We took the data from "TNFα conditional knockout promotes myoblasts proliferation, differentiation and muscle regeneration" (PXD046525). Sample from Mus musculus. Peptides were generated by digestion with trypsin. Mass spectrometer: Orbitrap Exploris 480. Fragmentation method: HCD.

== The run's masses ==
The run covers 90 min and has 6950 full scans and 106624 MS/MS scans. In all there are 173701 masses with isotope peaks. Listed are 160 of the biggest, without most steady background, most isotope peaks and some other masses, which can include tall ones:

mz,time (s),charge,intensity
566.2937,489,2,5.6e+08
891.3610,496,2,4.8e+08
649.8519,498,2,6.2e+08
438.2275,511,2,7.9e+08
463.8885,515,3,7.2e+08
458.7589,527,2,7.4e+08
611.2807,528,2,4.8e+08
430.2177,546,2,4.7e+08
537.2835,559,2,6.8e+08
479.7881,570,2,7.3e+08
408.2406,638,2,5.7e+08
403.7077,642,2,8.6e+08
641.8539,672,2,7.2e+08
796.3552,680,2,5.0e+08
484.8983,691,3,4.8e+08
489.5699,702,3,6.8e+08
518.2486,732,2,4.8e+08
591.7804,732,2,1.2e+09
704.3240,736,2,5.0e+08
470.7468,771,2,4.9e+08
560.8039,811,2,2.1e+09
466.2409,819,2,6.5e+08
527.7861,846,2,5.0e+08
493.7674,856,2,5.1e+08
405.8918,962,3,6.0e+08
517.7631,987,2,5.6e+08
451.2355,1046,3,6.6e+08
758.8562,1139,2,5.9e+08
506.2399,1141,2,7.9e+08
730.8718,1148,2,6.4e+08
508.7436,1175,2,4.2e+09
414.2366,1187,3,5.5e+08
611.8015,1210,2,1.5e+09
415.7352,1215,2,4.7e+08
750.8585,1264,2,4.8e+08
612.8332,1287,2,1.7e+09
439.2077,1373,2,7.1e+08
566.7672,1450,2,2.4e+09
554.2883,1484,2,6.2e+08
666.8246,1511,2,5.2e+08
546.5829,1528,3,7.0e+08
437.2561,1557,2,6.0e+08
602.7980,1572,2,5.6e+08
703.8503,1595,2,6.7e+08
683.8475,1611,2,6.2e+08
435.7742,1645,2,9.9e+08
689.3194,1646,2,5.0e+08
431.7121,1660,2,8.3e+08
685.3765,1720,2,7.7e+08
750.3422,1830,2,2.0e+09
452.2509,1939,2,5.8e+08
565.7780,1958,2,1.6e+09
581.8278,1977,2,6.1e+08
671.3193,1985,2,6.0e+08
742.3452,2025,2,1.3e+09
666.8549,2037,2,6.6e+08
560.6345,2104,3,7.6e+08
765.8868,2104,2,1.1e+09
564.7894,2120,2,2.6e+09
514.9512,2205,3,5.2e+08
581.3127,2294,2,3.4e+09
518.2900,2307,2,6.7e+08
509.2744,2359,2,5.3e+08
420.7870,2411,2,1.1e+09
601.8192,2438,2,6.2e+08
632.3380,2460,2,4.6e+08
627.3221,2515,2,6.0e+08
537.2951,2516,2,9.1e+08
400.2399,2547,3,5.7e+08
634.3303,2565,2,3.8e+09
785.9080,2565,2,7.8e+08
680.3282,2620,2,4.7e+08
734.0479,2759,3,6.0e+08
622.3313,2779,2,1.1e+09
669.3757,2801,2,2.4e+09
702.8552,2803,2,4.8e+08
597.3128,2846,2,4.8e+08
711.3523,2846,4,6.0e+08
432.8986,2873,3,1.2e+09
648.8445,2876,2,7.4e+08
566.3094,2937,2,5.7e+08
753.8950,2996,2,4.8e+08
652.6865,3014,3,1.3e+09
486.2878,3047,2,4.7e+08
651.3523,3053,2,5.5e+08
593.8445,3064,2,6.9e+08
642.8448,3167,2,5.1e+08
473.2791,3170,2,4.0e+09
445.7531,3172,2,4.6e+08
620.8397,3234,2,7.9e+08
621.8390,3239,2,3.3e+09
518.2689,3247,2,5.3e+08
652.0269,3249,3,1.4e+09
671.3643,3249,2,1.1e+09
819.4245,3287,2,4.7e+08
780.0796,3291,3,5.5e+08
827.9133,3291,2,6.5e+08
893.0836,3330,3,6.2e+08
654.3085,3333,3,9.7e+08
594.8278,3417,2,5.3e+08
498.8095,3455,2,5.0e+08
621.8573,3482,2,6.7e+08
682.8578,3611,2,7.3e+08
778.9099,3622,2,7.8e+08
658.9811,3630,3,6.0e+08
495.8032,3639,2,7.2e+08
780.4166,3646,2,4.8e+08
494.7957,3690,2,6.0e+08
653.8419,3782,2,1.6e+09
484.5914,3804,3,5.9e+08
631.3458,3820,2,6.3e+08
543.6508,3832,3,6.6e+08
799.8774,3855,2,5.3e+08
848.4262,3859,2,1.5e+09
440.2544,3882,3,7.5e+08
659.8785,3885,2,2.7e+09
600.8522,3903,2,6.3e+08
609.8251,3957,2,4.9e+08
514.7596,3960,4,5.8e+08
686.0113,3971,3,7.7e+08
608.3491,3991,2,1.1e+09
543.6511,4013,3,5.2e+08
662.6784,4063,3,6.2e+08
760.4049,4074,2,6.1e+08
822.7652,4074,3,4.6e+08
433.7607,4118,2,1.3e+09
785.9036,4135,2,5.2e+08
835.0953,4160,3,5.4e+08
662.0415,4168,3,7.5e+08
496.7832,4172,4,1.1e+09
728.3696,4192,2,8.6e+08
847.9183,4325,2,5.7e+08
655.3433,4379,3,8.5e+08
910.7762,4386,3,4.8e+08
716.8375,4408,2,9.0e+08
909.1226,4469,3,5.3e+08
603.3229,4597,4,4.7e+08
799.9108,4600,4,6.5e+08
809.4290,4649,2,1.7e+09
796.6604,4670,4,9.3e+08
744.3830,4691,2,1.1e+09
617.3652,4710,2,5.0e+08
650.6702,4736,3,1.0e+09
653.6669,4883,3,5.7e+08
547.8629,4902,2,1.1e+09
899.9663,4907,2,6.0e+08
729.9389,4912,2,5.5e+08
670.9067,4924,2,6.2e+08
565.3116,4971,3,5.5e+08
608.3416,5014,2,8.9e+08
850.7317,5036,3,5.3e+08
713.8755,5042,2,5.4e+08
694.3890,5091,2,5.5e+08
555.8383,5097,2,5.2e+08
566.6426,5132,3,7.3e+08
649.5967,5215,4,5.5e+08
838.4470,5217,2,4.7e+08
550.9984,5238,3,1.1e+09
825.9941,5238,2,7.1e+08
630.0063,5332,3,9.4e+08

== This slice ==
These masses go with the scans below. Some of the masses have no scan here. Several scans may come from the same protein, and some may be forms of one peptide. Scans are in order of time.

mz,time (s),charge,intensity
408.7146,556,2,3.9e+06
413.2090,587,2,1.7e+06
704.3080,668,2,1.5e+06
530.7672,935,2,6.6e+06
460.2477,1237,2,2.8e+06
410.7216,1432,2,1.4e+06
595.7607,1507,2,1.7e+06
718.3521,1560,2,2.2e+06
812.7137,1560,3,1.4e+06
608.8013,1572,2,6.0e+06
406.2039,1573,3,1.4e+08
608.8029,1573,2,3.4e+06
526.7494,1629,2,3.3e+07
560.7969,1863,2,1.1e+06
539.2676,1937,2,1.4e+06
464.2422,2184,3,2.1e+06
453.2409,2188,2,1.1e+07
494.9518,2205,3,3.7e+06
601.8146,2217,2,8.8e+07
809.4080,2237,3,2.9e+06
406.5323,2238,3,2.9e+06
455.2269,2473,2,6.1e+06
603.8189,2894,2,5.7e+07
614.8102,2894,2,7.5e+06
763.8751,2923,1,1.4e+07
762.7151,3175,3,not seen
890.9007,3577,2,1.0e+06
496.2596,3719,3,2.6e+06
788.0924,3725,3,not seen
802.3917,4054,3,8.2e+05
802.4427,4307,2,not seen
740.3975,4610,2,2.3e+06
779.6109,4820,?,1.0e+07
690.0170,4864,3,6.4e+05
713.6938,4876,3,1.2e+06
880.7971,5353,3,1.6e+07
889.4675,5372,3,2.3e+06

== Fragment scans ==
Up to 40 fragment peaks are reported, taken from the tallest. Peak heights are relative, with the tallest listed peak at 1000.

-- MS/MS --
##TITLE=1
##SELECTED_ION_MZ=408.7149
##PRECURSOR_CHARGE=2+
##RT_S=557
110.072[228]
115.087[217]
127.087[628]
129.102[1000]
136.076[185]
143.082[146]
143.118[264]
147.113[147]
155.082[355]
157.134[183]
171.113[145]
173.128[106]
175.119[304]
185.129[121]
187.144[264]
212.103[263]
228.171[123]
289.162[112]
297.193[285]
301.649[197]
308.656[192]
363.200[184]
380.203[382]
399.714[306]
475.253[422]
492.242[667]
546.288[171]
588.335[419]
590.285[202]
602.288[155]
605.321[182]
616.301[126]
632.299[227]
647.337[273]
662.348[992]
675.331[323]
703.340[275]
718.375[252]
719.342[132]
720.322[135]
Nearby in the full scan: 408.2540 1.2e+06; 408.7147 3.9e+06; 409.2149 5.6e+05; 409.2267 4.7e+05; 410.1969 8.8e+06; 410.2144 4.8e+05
Best hit: GPGIESTR (0.99)
Peak assignments: 662.35 y6 | 492.24 y4 | 127.09 a2 | 380.20 y7 2+ | 155.08 b2 | 399.71 precursor-H2O 2+ | 175.12 y1 | 212.10 b3 | 363.20 y3 | 605.32 y5

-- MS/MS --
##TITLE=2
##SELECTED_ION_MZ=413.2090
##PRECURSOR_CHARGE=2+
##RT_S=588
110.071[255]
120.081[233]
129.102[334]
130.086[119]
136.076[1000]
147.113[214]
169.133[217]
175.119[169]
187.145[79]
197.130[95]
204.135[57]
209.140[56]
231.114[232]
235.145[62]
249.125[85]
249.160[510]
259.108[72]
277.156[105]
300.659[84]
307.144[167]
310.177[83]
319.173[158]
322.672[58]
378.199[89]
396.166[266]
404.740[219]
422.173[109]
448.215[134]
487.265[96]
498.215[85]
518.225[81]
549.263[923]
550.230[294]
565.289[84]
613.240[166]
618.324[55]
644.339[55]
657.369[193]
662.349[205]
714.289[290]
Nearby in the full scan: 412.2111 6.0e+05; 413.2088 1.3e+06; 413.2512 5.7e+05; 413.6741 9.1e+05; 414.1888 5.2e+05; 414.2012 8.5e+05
Best hit: YLTEGSR (0.99)
Peak assignments: 136.08 imm. Y | 549.26 y5 | 249.16 a2 | 662.35 y6 | 175.12 y1 | 319.17 y3 | 448.22 y4 | 277.16 b2 | 378.20 b3 | 322.67 y6-H2O 2+ | 644.34 y6-H2O

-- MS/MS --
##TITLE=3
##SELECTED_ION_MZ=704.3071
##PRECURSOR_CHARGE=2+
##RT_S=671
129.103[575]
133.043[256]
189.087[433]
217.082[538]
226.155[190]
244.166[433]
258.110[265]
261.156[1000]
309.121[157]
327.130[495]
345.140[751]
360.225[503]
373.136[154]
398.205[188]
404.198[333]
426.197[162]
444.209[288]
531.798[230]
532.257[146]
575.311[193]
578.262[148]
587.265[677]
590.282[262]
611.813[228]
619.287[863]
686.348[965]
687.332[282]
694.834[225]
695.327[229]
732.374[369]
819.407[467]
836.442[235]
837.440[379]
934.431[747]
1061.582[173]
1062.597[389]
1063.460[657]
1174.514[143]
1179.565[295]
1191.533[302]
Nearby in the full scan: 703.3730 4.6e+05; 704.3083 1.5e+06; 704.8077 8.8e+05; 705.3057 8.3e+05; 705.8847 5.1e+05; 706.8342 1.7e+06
Best hit: SEQEDSLSQC(cam)PK (0.99)
Peak assignments: 619.29 y5 | 345.14 b3 | 934.43 y8 | 587.27 y10-H2O 2+ | 1063.46 y9 | 129.10 y1-H2O | 217.08 b2 | 327.13 b3-H2O | 819.41 y7 | 244.17 y2 | 189.09 a2 | 732.37 y6 | 404.20 y3 | 1191.53 y10 | 258.11 int(EQ) | 133.04 imm. C(cam) | 226.16 y2-H2O | 373.14 int(QED) | 532.26 y4 | 1174.51 y10-NH3

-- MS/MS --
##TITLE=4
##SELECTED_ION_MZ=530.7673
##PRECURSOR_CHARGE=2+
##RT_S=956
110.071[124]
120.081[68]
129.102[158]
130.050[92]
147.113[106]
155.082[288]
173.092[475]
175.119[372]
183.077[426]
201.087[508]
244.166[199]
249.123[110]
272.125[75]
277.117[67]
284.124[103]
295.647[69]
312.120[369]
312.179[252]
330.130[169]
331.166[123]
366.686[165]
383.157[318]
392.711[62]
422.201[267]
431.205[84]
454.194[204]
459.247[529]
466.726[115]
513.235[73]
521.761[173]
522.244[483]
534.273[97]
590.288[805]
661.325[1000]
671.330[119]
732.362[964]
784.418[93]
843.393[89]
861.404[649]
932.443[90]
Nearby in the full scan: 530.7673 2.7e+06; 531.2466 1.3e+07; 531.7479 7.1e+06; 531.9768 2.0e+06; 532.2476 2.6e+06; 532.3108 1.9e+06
Best hit: EFLHC(cam)VQK (0.90)
Peak assignments: 521.76 precursor-H2O 2+ | 129.10 y1-H2O | 110.07 imm. H | 671.33 y5 | 249.12 a2 | 147.11 y1 | 534.27 y4 | 784.42 y6 | 120.08 imm. F | 277.12 b2 | 392.71 y6 2+
Likely also present: EAEAAMFHR, 2+, precursor 531.25. Ions: 175.12 y1 | 201.09 b2 | 312.18 y2 | 330.13 b3 | 459.25 y3 | 590.29 y4 | 661.33 y5 | 732.36 y6 | 861.40 y7 | 932.44 y8

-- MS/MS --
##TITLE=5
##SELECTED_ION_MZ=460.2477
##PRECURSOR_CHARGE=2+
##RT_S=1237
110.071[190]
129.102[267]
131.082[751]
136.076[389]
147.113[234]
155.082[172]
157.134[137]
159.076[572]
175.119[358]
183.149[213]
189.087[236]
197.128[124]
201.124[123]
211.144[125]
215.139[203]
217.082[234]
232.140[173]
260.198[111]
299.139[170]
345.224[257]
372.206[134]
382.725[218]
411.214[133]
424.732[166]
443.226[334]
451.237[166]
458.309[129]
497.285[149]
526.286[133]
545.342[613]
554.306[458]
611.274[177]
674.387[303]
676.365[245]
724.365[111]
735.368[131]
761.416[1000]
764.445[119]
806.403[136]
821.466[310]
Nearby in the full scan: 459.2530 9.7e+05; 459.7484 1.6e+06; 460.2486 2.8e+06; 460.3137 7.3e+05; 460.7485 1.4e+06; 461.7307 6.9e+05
Best hit: SASESILGR (0.99)
Peak assignments: 761.42 y7 | 131.08 a2 | 545.34 y5 | 159.08 b2 | 175.12 y1 | 674.39 y6 | 345.22 y3 | 189.09 int(SE-CO) | 217.08 int(SE) | 232.14 y2 | 451.24 precursor-H2O 2+ | 372.21 y7-H2O 2+ | 458.31 y4 | 201.12 int(SI)

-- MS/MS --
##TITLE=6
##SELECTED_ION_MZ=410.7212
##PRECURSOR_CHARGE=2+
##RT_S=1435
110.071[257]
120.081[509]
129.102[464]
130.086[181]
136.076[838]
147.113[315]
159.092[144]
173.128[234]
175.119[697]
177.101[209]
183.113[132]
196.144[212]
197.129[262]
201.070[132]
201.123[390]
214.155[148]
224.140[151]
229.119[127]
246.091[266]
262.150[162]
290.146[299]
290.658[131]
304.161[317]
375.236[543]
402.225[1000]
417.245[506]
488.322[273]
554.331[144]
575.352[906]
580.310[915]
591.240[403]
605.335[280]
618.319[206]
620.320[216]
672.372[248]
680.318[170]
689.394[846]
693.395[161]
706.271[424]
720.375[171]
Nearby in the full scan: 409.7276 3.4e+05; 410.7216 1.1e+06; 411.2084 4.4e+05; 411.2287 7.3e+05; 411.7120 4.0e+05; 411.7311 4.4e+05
Best hit: MNSLLSR (0.98)
Peak assignments: 575.35 y5 | 689.39 y6 | 175.12 y1 | 375.24 y3 | 488.32 y4 | 246.09 b2 | 672.37 y6-NH3 | 262.15 y2

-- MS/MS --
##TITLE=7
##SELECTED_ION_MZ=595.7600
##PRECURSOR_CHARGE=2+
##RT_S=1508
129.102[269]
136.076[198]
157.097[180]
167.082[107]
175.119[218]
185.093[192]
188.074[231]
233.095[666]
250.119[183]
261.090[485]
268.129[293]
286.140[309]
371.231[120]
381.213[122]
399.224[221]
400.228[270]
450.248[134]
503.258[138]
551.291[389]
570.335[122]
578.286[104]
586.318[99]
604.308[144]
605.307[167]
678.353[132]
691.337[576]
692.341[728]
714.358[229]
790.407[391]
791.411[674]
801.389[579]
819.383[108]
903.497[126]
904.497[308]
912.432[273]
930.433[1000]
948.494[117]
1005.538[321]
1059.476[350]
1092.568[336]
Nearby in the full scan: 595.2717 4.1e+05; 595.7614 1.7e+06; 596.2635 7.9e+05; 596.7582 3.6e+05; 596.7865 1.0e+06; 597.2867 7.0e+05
Best hit: MEESYTFQR (0.99)
Peak assignments: 930.43 y7 | 233.10 a2 | 801.39 y6 | 261.09 b2 | 551.29 y4 | 1059.48 y8 | 714.36 y5 | 175.12 y1 | 136.08 imm. Y | 450.25 y3

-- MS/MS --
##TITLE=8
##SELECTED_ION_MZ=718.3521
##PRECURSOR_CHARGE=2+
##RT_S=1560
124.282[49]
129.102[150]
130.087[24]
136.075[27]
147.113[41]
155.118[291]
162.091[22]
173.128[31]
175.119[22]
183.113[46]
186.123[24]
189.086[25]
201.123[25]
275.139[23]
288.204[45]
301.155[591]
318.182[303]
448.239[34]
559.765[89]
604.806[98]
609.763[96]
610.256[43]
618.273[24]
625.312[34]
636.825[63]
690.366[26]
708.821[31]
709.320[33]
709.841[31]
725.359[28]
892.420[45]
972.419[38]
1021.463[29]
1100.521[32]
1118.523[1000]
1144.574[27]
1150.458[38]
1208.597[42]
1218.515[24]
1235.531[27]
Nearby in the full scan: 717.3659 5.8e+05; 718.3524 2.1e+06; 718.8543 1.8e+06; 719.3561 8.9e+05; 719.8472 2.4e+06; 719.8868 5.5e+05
Best hit: (+26)-YKPESDELTAEK (0.30)
Peak assignments: 1118.52 y10 | 301.16 b2-NH3 | 318.18 b2 | 129.10 y1-H2O | 559.77 y10 2+ | 892.42 y8 | 147.11 y1 | 448.24 y4 | 1100.52 y10-H2O | 709.84 precursor-NH3 2+ | 1021.46 y9 | 136.08 imm. Y | 690.37 y6 | 130.09 y1-NH3 | 162.09 a1

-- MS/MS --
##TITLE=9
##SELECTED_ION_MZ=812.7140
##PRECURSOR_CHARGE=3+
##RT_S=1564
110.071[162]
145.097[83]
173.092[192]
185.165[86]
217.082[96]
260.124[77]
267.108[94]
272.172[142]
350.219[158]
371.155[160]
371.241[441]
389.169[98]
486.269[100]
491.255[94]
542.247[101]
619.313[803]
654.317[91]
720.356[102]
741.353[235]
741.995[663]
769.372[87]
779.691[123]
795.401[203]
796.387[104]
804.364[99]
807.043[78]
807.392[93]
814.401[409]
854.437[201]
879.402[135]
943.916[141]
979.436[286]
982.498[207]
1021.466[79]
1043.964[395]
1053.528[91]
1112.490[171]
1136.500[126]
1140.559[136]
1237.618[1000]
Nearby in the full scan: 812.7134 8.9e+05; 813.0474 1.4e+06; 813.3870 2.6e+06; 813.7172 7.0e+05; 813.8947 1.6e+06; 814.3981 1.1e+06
Best hit: VLHEAEGHIVTC(cam)ETNTGEVYR, carrying a sodium ion in place of a proton (+21.982 Da) at an undetermined site (0.40)
Peak assignments: 742.00 y19 3+ | 1043.96 y18 2+ | 979.44 y17 2+ | 1112.49 y19 2+ | 110.07 imm. H | 350.22 b3 | 943.92 y16 2+ | 879.40 y15 2+ | 779.69 y20 3+ | 185.17 a2 | 807.04 precursor-NH3 3+

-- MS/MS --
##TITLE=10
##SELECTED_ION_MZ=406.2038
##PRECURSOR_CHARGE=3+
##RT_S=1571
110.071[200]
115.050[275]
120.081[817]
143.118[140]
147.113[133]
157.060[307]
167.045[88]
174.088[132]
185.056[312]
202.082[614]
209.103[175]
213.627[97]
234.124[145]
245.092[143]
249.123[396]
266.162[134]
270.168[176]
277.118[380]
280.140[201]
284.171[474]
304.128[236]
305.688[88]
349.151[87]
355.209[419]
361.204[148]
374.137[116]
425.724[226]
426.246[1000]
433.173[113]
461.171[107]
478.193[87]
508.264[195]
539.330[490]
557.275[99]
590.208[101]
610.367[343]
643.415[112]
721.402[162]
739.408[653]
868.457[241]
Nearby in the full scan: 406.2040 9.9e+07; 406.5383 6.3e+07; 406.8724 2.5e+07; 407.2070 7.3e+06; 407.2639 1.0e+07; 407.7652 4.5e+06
Best hit: SNFEEALAAHK (0.99)
Peak assignments: 426.25 y4 | 120.08 imm. F | 739.41 y7 | 202.08 b2 | 539.33 y5 | 284.17 y2 | 355.21 y3 | 249.12 int(FE-CO) | 277.12 int(FE) | 610.37 y6 | 185.06 b2-NH3 | 868.46 y8 | 425.72 y8-H2O 2+ | 280.14 int(AAH) | 110.07 imm. H | 508.26 y9 2+ | 270.17 y5 2+ | 209.10 int(AH) | 721.40 y7-H2O | 361.20 y7-H2O 2+ | 266.16 y2-H2O | 147.11 y1 | 174.09 a2 | 461.17 b4-NH3 | 590.21 b5-NH3 | 213.63 y4 2+ | 305.69 y6 2+ | 349.15 b3 | 478.19 b4

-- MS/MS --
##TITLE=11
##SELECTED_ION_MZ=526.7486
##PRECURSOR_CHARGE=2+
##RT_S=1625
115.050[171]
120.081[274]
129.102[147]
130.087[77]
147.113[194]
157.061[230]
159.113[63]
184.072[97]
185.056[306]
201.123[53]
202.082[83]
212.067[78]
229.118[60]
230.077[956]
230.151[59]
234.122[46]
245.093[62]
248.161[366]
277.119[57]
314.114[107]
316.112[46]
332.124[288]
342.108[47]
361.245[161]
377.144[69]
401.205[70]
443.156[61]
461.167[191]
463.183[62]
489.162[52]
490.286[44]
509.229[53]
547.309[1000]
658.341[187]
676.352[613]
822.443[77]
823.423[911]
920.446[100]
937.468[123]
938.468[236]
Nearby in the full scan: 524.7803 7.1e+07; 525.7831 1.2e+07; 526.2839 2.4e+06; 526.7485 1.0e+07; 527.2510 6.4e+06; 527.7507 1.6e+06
Best hit: N(deam)NFEGEITK (0.60); alternatively NN(deam)FEGEITK (0.35)
The site of the modification is ambiguous.
Peak assignments (top candidate): 547.31 y5 | 230.08 b2 | 823.42 y7 | 676.35 y6 | 248.16 y2 | 120.08 imm. F | 147.11 y1 | 658.34 y6-H2O | 361.25 y3 | 129.10 y1-H2O | 937.47 y8 | 202.08 a2 | 212.07 b2-H2O | 130.09 y1-NH3 | 401.21 int(GEIT) | 377.14 b3 | 463.18 int(FEGE) | 230.15 y2-H2O | 277.12 int(FE) | 489.16 b4-NH3 | 316.11 int(EGE) | 490.29 y4

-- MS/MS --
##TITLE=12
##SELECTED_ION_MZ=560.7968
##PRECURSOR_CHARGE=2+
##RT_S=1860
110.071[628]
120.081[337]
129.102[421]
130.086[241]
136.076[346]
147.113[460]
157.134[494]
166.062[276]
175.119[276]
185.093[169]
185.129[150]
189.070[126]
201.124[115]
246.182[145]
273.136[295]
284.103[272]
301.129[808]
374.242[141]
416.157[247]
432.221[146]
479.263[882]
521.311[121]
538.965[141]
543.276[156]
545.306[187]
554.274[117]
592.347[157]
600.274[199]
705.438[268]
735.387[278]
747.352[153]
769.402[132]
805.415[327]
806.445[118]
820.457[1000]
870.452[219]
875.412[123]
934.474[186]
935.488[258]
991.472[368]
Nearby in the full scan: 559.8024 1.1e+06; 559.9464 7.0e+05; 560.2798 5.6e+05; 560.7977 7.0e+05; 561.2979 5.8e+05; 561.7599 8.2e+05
Best hit: YHDLAFQVK (0.99)
Peak assignments: 820.46 y7 | 479.26 y8 2+ | 301.13 b2 | 110.07 imm. H | 157.13 int(LA-CO) | 147.11 y1 | 129.10 y1-H2O | 136.08 imm. Y | 120.08 imm. F | 273.14 a2 | 705.44 y6 | 416.16 b3 | 130.09 y1-NH3 | 600.27 b5 | 592.35 y5 | 747.35 b6 | 185.13 int(LA) | 246.18 y2 | 374.24 y3 | 875.41 b7 | 521.31 y4

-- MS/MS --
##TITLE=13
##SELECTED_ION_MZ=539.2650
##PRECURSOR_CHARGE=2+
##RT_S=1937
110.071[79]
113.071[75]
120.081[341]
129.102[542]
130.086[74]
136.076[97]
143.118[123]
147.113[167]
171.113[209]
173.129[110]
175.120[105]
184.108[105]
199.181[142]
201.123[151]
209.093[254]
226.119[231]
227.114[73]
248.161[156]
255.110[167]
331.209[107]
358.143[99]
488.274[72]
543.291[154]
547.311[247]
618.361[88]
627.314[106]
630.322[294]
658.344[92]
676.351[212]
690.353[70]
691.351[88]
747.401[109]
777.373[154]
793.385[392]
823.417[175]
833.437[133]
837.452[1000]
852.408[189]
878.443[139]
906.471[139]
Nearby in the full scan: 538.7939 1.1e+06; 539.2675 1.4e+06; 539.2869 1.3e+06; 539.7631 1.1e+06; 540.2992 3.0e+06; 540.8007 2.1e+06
Best hit: (+26)-NNFEGEITK (0.90)
Peak assignments: 129.10 y1-H2O | 120.08 imm. F | 547.31 y5 | 676.35 y6 | 823.42 y7 | 147.11 y1 | 255.11 b2 | 248.16 y2 | 658.34 y6-H2O | 113.07 a1 | 130.09 y1-NH3 | 227.11 a2

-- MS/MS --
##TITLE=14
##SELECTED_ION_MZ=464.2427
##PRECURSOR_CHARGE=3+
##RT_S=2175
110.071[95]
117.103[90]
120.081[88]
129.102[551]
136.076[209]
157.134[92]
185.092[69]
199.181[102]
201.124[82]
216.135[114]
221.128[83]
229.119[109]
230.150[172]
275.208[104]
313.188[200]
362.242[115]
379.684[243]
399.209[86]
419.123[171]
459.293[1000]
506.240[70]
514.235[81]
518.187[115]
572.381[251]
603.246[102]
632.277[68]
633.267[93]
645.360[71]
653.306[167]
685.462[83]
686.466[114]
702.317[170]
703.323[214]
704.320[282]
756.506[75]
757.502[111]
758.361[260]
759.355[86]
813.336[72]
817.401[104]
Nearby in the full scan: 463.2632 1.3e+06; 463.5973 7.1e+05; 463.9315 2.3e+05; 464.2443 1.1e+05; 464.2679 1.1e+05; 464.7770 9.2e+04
Best hit: no peptide assigned

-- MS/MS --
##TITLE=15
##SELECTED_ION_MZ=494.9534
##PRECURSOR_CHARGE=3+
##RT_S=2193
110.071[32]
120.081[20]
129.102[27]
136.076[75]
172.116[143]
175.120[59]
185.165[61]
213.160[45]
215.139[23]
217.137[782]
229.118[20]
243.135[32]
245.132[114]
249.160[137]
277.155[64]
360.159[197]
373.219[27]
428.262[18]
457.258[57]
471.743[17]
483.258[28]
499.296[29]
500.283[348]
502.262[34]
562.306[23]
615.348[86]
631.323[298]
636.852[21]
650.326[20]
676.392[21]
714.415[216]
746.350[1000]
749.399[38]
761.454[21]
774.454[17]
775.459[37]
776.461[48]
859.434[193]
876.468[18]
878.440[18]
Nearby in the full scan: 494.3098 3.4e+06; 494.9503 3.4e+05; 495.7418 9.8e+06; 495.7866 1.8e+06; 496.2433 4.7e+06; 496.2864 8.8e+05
Best hit: LPC(cam)HLIIHAVGPR (0.90)
Peak assignments: 175.12 y1 | 457.26 y12 3+ | 110.07 imm. H | 499.30 y5 | 636.85 y11 2+ | 428.26 y4
Likely also present: MIDMPVER, 2+, precursor 495.74. Ions: 245.13 b2 | 360.16 b3 | 500.28 y4 | 631.32 y5 | 746.35 y6 | 859.43 y7

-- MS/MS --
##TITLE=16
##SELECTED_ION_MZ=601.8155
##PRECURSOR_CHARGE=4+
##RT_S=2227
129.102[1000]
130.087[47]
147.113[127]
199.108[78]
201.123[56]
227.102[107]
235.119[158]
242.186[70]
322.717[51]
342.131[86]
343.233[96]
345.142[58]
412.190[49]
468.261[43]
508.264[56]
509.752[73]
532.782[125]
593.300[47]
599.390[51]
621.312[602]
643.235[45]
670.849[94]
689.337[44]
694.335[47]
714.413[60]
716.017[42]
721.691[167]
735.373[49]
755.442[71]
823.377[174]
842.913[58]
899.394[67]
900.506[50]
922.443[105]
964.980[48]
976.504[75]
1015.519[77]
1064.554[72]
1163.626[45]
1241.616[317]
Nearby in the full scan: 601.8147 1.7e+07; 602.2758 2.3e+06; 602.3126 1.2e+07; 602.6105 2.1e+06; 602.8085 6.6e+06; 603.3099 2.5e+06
Best hit: IKPHLMSQEVPEDWDKQPVK (0.99)
Peak assignments: 129.10 y1-H2O | 621.31 y10 2+ | 1241.62 y10 | 721.69 y18 3+ | 235.12 int(PH) | 147.11 y1 | 532.78 b9 2+ | 227.10 int(PE) | 343.23 y3 | 670.85 y11 2+ | 342.13 int(PED) | 199.11 int(PE-CO) | 1015.52 y8 | 1064.55 b9 | 242.19 b2 | 714.41 y6 | 842.91 y14 2+ | 345.14 int(SQE) | 508.26 y8 2+ | 599.39 y5 | 900.51 y7 | 735.37 y12 2+ | 964.98 y16 2+ | 694.34 int(PHLMSQ) | 130.09 y1-NH3 | 1163.63 b10 | 643.24 int(PEDWD) | 689.34 y17 3+ | 468.26 b8 2+

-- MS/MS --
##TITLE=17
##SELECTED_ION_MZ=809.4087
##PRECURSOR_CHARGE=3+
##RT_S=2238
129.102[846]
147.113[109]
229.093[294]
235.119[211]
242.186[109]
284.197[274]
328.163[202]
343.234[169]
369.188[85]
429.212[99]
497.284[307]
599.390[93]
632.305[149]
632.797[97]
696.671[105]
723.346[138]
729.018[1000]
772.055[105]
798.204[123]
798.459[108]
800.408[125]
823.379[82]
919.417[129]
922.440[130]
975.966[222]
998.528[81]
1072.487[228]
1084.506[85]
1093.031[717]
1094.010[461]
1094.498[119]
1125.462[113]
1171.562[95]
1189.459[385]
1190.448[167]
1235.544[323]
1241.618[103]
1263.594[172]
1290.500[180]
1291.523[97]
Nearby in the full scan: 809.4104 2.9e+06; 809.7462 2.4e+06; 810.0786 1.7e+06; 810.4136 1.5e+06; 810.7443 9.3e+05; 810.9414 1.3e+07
Best hit: IKPHLMSQEVPEDWDKQPVK + a sodium ion in place of a proton (+21.982 Da) (site open) (0.40)
Peak assignments: 729.02 y18 3+ | 129.10 y1-H2O | 1093.03 y18 2+ | 975.97 y16 2+ | 1263.59 y10 | 343.23 y3 | 632.31 y10 2+ | 919.42 y15 2+ | 242.19 b2 | 147.11 y1 | 599.39 y5 | 1084.51 y18-NH3 2+

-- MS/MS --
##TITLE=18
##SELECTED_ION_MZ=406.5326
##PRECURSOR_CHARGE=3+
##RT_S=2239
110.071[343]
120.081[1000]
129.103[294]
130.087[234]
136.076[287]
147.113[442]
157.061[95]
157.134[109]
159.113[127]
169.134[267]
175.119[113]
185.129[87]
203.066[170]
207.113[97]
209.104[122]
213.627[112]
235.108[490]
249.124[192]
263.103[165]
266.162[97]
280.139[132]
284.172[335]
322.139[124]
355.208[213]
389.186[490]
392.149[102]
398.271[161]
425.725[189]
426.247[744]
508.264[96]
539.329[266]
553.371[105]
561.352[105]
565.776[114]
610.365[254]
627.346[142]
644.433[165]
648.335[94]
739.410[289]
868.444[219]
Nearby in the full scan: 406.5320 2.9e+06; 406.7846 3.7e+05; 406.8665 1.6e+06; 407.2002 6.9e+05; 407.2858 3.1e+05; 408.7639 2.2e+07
Relative to scan 10, this peptide measures about 0.99 Da heavier. The peaks in common include that scan's y3, y4, y4 2+, y5, y6, y7, y8 and y9 2+. Moved by the same mass: scan 10's b2 to 203.07.
Best hit: SN(deam)FEEALAAHK (0.99)
Peak assignments: 120.08 imm. F | 426.25 y4 | 235.11 int(N(deam)F-CO) | 147.11 y1 | 110.07 imm. H | 284.17 y2 | 129.10 y1-H2O | 739.41 y7 | 539.33 y5 | 610.37 y6 | 130.09 y1-NH3 | 868.44 y8 | 355.21 y3 | 425.73 y8-H2O 2+ | 203.07 b2 | 263.10 int(N(deam)F) | 280.14 int(AAH) | 322.14 a3 | 209.10 int(AH) | 565.78 y10 2+ | 213.63 y4 2+ | 157.13 int(AL-CO) | 266.16 y2-H2O | 508.26 y9 2+ | 185.13 int(AL)

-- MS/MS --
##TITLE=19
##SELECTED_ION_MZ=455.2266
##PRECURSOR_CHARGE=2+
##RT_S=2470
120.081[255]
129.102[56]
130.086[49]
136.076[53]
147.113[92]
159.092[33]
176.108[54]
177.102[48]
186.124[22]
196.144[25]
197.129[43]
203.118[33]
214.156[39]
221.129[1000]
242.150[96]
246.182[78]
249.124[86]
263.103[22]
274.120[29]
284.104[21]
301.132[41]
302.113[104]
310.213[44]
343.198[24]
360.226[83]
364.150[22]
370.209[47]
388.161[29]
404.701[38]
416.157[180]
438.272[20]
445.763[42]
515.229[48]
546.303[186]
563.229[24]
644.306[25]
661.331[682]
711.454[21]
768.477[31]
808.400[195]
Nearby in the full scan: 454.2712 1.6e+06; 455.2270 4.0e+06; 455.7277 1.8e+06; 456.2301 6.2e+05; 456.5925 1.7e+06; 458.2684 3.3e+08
Best hit: TFDWNVK (0.99)
Peak assignments: 221.13 a2 | 661.33 y5 | 120.08 imm. F | 808.40 y6 | 546.30 y4 | 416.16 int(DWN) | 302.11 int(DW) | 147.11 y1 | 249.12 b2 | 360.23 y3 | 246.18 y2 | 129.10 y1-H2O | 130.09 y1-NH3 | 515.23 int(DWNV) | 301.13 int(WN) | 404.70 y6 2+ | 159.09 imm. W | 274.12 int(DW-CO) | 644.31 y5-NH3 | 563.23 int(FDWN) | 343.20 y3-NH3 | 364.15 b3 | 263.10 int(FD)

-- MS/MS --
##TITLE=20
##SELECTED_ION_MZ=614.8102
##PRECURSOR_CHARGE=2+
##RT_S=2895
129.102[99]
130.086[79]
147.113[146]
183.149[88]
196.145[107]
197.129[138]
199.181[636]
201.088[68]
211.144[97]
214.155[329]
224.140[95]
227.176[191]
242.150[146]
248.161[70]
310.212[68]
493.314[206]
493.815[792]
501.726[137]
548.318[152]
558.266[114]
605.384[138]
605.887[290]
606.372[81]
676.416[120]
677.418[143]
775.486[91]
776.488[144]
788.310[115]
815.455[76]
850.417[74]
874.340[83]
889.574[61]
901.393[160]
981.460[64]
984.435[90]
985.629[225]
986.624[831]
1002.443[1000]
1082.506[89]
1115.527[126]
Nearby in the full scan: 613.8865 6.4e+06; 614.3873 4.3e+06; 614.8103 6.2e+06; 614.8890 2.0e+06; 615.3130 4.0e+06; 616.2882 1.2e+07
Best hit: LITLEEEMTK, carrying a sodium ion in place of a proton (+21.982 Da) at an undetermined site (0.90)
Peak assignments: 1002.44 y8 | 199.18 a2 | 227.18 b2 | 901.39 y7 | 147.11 y1 | 501.73 y8 2+ | 1115.53 y9 | 788.31 y6 | 558.27 y9 2+ | 129.10 y1-H2O | 984.44 y8-H2O | 1082.51 b9 | 130.09 y1-NH3 | 850.42 b7 | 248.16 y2 | 310.21 b3-H2O | 981.46 b8

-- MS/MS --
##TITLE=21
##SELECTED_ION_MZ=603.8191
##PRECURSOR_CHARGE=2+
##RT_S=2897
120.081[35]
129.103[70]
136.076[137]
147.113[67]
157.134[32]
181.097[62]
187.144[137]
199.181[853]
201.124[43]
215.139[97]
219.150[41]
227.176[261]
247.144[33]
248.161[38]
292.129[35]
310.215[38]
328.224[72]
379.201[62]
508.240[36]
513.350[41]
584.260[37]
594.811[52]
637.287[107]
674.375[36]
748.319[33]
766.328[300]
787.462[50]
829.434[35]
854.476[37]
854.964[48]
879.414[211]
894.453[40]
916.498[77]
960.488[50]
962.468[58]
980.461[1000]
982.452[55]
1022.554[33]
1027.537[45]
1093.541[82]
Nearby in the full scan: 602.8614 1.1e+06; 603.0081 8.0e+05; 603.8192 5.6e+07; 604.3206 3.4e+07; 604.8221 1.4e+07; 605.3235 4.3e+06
Compared with scan 20, the neutral mass is about 21.98 Da lighter. The peaks in common include scan 20's b2, y1 and y2. Shifted by that mass: that scan's y6 to 766.33, y7 to 879.41, y8 to 980.46, y9 to 1093.54.
Best hit: LITLEEEMTK (0.99)
Peak assignments: 980.46 y8 | 199.18 a2 | 766.33 y6 | 227.18 b2 | 879.41 y7 | 187.14 int(IT-CO) | 637.29 y5 | 215.14 int(IT) | 1093.54 y9 | 328.22 b3 | 129.10 y1-H2O | 147.11 y1 | 379.20 y3 | 594.81 precursor-H2O 2+ | 310.22 b3-H2O | 248.16 y2 | 508.24 y4 | 748.32 y6-H2O

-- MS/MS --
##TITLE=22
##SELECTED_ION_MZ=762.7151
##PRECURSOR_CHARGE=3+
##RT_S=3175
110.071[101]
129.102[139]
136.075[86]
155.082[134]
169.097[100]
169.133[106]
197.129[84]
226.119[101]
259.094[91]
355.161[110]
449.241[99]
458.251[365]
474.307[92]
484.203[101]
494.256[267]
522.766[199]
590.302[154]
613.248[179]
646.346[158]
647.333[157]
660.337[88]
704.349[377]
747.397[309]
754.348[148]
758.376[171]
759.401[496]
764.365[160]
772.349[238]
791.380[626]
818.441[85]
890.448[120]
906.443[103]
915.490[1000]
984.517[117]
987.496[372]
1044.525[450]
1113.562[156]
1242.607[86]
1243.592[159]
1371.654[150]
Best hit: KASMLEVPGAEEEPATGDLVSR (0.90)
Peak assignments: 915.49 y9 | 759.40 b7 | 1044.53 y10 | 458.25 y9 2+ | 747.40 y7 | 522.77 y10 2+ | 613.25 int(PGAEEE) | 764.37 y15 2+ | 646.35 y6 | 1113.56 b11 | 1371.65 b13 | 155.08 int(PG) | 984.52 b10 | 355.16 int(PGAE) | 169.13 int(VP-CO) | 226.12 int(PGA) | 484.20 int(PGAEE) | 169.10 int(PA) | 449.24 y9-H2O 2+ | 474.31 y4 | 259.09 int(EE) | 660.34 b6 | 1242.61 b12 | 818.44 y8 | 197.13 int(VP)

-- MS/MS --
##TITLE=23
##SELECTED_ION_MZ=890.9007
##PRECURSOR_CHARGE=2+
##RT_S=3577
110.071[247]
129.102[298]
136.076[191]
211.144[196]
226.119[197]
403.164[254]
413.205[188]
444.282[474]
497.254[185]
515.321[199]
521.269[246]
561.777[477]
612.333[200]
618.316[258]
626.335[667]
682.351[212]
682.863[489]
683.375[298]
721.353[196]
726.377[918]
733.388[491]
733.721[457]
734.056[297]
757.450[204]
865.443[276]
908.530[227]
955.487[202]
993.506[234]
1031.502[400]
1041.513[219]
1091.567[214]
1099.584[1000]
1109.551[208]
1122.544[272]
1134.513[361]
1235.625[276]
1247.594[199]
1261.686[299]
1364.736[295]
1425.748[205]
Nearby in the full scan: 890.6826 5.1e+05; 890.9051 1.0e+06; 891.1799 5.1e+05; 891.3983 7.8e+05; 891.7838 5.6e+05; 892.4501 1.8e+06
Best hit: IEC(cam)MLC(cam)DVQEEVAGK (0.60)
Peak assignments: 1134.51 y10 | 129.10 y1-H2O | 403.16 b3 | 1247.59 y11

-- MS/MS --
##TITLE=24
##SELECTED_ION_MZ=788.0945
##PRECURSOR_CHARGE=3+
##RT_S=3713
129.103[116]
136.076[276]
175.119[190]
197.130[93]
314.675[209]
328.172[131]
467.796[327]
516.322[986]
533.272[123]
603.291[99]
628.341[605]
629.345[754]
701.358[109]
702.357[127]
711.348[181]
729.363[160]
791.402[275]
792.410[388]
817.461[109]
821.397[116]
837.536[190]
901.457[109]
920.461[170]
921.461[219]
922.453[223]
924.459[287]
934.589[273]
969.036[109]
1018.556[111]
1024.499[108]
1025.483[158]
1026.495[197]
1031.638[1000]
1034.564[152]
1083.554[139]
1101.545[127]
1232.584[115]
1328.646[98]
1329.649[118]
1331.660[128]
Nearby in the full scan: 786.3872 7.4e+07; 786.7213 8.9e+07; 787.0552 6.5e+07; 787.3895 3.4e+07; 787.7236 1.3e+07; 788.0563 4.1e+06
Best hit: VPMVSSQPTSSMVPPPIKPLNR (0.90)
Peak assignments: 1031.64 y9 | 516.32 y9 2+ | 467.80 y8 2+ | 934.59 y8 | 837.54 y7 | 175.12 y1 | 711.35 b7-H2O | 729.36 b7 | 328.17 b3 | 1331.66 b13 | 1101.55 b11 | 1232.58 b12 | 817.46 y15 2+ | 197.13 b2

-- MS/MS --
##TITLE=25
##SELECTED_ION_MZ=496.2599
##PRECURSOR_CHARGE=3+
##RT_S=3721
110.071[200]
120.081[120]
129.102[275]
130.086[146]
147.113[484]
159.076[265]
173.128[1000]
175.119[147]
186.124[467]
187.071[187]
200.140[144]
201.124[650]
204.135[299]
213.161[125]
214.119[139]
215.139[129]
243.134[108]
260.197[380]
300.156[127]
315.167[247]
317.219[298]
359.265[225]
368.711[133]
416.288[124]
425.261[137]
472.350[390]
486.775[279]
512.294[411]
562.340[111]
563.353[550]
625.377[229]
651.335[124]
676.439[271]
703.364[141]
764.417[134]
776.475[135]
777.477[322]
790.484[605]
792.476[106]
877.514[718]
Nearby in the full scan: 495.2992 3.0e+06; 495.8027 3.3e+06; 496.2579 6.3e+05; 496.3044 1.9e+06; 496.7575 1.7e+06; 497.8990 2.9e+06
Best hit: DALEEEDNVLVLK (0.99)
Peak assignments: 147.11 y1 | 472.35 y4 | 260.20 y2 | 129.10 y1-H2O | 159.08 a2 | 359.27 y3 | 187.07 b2 | 130.09 y1-NH3 | 300.16 b3

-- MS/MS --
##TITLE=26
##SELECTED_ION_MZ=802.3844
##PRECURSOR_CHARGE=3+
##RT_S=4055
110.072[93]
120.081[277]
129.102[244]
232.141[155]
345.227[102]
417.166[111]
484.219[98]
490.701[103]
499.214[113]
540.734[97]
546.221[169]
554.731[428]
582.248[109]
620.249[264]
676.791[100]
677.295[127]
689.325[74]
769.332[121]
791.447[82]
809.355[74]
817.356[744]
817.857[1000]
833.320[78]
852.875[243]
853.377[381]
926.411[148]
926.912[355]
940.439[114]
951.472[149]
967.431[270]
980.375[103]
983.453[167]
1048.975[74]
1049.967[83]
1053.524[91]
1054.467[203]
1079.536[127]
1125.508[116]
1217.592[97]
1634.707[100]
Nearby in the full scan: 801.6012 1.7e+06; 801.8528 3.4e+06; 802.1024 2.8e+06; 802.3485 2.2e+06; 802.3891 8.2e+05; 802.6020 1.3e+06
Best hit: SAGDEGPAALAIVQASPTDC(cam)GVYR (0.90)
Peak assignments: 967.43 y8 | 1054.47 y9 | 769.33 y6 | 1125.51 y10 | 940.44 b11 | 484.22 y8 2+ | 1053.52 b12
Likely also present: KYC(cam)EHDFQMLFAPC(cam)C(cam)HQC(cam)GEFIIGR, 4+, precursor 801.60. Ions: 232.14 y2 | 345.23 y3 | 791.45 y7 | 951.47 y8 | 1079.54 y9

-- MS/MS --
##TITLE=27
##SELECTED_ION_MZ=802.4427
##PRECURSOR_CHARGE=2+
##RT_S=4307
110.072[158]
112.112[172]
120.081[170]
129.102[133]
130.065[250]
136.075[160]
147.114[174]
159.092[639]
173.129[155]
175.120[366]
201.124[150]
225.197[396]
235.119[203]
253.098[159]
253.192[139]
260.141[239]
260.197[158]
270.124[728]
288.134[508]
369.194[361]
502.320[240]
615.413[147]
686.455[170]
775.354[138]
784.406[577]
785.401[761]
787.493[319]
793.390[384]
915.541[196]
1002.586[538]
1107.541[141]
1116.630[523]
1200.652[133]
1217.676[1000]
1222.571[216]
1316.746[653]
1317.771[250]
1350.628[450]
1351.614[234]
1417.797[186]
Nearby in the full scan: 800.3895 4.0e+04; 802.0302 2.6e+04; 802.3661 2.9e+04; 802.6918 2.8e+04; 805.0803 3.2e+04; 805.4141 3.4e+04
Best hit: WTVTNSQTAIELLK (0.99)
Peak assignments: 1217.68 y11 | 270.12 b2-H2O | 1316.75 y12 | 159.09 imm. W | 1002.59 y9 | 1116.63 y10 | 288.13 b2 | 369.19 b3-H2O | 787.49 y7 | 502.32 y4 | 260.14 a2 | 915.54 y8 | 1417.80 y13 | 147.11 y1 | 686.46 y6 | 260.20 y2 | 173.13 int(TV-CO) | 201.12 int(TV) | 615.41 y5 | 129.10 y1-H2O | 1200.65 y11-NH3

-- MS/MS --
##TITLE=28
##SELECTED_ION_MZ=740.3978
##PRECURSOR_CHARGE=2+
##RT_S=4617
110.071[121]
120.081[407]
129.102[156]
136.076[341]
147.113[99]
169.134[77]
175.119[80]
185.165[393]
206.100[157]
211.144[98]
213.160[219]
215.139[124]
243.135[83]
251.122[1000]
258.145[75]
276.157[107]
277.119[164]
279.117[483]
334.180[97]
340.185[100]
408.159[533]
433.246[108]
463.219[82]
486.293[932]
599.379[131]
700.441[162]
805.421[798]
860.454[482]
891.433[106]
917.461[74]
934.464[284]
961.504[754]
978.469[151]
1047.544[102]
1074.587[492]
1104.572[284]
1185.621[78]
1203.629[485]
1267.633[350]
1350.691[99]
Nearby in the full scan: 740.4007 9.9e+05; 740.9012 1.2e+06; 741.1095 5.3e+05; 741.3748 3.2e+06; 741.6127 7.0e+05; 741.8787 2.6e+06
Best hit: VIYGLEPIFESGR (0.99)
Peak assignments: 805.42 y7 | 120.08 imm. F | 185.17 a2 | 1267.63 y11 | 136.08 imm. Y | 1104.57 y10 | 934.46 y8 | 213.16 b2 | 433.25 b4 | 1047.54 y9 | 340.19 int(LEP) | 463.22 int(YGLE) | 175.12 y1

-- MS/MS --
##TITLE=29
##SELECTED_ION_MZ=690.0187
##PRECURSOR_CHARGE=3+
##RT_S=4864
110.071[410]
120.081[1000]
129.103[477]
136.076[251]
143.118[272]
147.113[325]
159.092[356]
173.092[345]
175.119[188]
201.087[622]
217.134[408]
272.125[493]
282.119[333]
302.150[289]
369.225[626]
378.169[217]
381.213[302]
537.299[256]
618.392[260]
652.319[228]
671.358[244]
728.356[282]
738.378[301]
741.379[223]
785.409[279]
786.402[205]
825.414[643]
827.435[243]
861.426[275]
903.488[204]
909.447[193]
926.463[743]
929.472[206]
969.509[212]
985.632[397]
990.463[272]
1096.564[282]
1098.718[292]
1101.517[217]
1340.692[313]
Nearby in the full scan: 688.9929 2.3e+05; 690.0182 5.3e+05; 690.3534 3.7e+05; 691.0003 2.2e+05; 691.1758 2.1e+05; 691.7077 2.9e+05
Best hit: AEAIDDIPFGITSNSGVFSK (0.90)
Peak assignments: 120.08 imm. F | 926.46 y9 | 201.09 b2 | 272.13 b3 | 129.10 y1-H2O | 173.09 a2 | 147.11 y1 | 1340.69 y13 | 381.21 y3 | 738.38 y7 | 302.15 int(PFG) | 1096.56 y11 | 537.30 y5

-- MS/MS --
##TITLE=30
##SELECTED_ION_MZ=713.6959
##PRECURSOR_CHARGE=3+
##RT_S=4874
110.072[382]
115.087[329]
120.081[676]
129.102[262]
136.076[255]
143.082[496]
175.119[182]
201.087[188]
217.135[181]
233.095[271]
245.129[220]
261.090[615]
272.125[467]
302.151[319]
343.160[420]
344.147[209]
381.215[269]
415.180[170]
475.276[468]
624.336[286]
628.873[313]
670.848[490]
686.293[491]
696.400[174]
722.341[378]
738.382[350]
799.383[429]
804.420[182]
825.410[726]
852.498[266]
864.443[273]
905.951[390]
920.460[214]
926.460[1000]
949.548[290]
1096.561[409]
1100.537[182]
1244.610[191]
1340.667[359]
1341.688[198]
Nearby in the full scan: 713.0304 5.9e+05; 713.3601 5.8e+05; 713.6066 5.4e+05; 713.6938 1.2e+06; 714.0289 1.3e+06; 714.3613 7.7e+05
Compared with scan 29, this peptide measures about 71.03 Da heavier. The peaks in common include scan 29's y3, y7, y9, y11 and y13. Moved by the same mass: that scan's b2 to 272.13 (b3 here), b3 to 343.16 (b4 here).
Best hit: AAEAIDDIPFGITSNSGVFSK (0.99)
Peak assignments: 926.46 y9 | 825.41 y8 | 120.08 imm. F | 143.08 b2 | 686.29 b7 | 670.85 y13 2+ | 272.13 b3 | 799.38 b8 | 343.16 b4 | 1096.56 y11 | 1340.67 y13 | 738.38 y7 | 115.09 a2 | 302.15 int(PFG) | 624.34 y6 | 381.22 y3 | 129.10 y1-H2O | 245.13 int(PF) | 344.15 int(IDD) | 201.09 int(AE) | 1100.54 b11 | 217.14 int(PF-CO)

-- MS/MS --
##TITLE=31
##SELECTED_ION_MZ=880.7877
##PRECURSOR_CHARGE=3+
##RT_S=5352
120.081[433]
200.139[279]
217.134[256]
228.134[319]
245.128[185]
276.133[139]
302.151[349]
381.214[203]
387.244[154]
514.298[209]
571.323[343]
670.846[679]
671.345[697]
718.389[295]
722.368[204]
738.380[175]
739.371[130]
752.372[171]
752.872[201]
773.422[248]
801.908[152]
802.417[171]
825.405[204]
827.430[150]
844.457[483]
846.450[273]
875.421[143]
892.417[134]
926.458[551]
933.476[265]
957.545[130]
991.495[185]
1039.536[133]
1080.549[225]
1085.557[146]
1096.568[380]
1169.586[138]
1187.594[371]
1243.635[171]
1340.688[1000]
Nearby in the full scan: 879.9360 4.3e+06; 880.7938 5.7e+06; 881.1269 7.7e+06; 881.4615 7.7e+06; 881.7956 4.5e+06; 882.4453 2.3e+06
Against scan 30, the neutral mass is about 501.28 Da heavier. Shared peaks include that scan's y3, y7, y8, y9, y11, y13 and y13 2+. Moved by the same mass: scan 30's b7 to 1187.59 (b11 here).
Best hit: QFLLAAEAIDDIPFGITSNSGVFSK (0.99)
Peak assignments: 1340.69 y13 | 671.35 y13 2+ isotope | 670.85 y13 2+ | 926.46 y9 | 844.46 b8 | 120.08 imm. F | 1096.57 y11 | 1187.59 b11 | 302.15 int(PFG) | 718.39 y14-H2O 2+ | 217.13 int(PF-CO) | 773.42 b7 | 825.41 y8 | 381.21 y3 | 245.13 int(PF) | 738.38 y7 | 1243.64 y12 | 827.43 b8-NH3 | 276.13 b2 | 1169.59 b11-H2O | 1039.54 y10 | 957.55 b9

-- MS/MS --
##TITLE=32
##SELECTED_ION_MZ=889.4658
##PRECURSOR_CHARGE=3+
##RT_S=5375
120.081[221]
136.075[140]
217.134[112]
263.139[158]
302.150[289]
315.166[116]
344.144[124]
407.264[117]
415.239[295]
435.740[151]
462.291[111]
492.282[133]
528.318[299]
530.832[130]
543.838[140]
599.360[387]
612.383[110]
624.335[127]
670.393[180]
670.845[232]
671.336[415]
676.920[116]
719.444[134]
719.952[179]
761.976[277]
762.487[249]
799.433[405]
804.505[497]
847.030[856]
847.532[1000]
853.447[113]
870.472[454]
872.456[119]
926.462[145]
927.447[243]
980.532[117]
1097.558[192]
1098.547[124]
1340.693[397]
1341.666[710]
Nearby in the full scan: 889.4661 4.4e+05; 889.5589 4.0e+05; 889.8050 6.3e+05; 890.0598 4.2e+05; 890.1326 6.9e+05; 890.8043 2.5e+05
Best hit: (+26)-QFLLAAEAIDDIPFGITSNSGVFSK (0.40)
Peak assignments: 870.47 b8 | 799.43 b7 | 1340.69 y13 | 599.36 b5 | 528.32 b4 | 415.24 b3 | 302.15 b2 | 670.85 y13 2+ | 120.08 imm. F | 670.39 b6 | 926.46 y9 | 624.34 y6 | 344.14 int(IDD) | 853.45 b8-NH3

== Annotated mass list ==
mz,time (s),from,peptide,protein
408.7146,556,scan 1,GPGIESTR,Alpk3
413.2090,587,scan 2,YLTEGSR,Nfat5
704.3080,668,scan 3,SEQEDSLSQC(cam)PK,Alpk3
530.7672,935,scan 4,EFLHC(cam)VQK,Cpt2
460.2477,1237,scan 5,SASESILGR,Parp9
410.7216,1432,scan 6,MNSLLSR,Arxes1
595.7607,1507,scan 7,MEESYTFQR,Parp9
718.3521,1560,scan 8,(+26)-YKPESDELTAEK (only a guess),"P4hb, if the peptide is right"
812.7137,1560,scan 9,VLHEAEGHIVTC(cam)ETNTGEVYR + a sodium ion in place of a proton (+21.982 Da) (site open) (only a guess),"Snrpd3, if the peptide is right"
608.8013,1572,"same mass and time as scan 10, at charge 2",SNFEEALAAHK,P4hb
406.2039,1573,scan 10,SNFEEALAAHK,P4hb
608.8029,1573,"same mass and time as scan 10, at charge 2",SNFEEALAAHK,P4hb
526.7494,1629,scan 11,N(deam)NFEGEITK (site uncertain),P4hb
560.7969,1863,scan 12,YHDLAFQVK,Cic
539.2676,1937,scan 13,(+26)-NNFEGEITK,P4hb
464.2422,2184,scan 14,unassigned,-
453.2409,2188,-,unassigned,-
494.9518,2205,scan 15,LPC(cam)HLIIHAVGPR,Parp9
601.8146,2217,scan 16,IKPHLMSQEVPEDWDKQPVK,P4hb
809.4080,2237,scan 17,IKPHLMSQEVPEDWDKQPVK with a sodium ion in place of a proton (+21.982 Da) (unlocalised) (only a guess),"P4hb, if the peptide is right"
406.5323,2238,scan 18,SN(deam)FEEALAAHK,P4hb
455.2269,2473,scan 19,TFDWNVK,Arxes1
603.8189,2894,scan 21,LITLEEEMTK,P4hb
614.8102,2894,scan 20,LITLEEEMTK with a sodium ion in place of a proton (+21.982 Da) (unlocalised),P4hb
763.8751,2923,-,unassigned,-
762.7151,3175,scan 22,KASMLEVPGAEEEPATGDLVSR,Alpk3
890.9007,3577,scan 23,IEC(cam)MLC(cam)DVQEEVAGK (uncertain),"Parp9, if the peptide is right"
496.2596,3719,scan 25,DALEEEDNVLVLK,P4hb
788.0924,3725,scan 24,VPMVSSQPTSSMVPPPIKPLNR,Alpk3
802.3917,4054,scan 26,SAGDEGPAALAIVQASPTDC(cam)GVYR,Alpk3
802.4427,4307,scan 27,WTVTNSQTAIELLK,Parp9
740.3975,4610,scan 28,VIYGLEPIFESGR,Alpk3
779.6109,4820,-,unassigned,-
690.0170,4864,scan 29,AEAIDDIPFGITSNSGVFSK,P4hb
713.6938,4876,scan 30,AAEAIDDIPFGITSNSGVFSK,P4hb
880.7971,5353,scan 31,QFLLAAEAIDDIPFGITSNSGVFSK,P4hb
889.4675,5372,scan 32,(+26)-QFLLAAEAIDDIPFGITSNSGVFSK (only a guess),"P4hb, if the peptide is right"

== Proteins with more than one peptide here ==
- Scans 1, 3, 22, 24, 26 and 28: 6 peptides of Alpha-protein kinase 3 (Alpk3, Q924C5). These scans cover residues 378-385, 482-503, 828-839, 1197-1218, 1299-1322 and 1403-1415 of its 1680 residues.
- Scans 5, 7, 15 and 27: 4 peptides of Protein mono-ADP-ribosyltransferase PARP9 (Parp9, Q8CAS9). These scans cover residues 190-216, 292-300 and 644-652 of its 866 residues. Scan 23 may belong here too.
- Scans 6 and 19: 2 peptides of Adipocyte-related X-chromosome expressed sequence 1 (Arxes1, C0HK79). These scans cover residues 1-7 and 77-83 of its 180 residues.
- Scans 10, 11, 13, 16, 18, 20, 21, 25, 29, 30 and 31: 8 peptides of Protein disulfide-isomerase (P4hb, P09103). These scans cover residues 20-32, 34-44, 173-197, 216-224, 319-328 and 353-372 of its 509 residues. Scans 8, 17 and 32 may belong here too.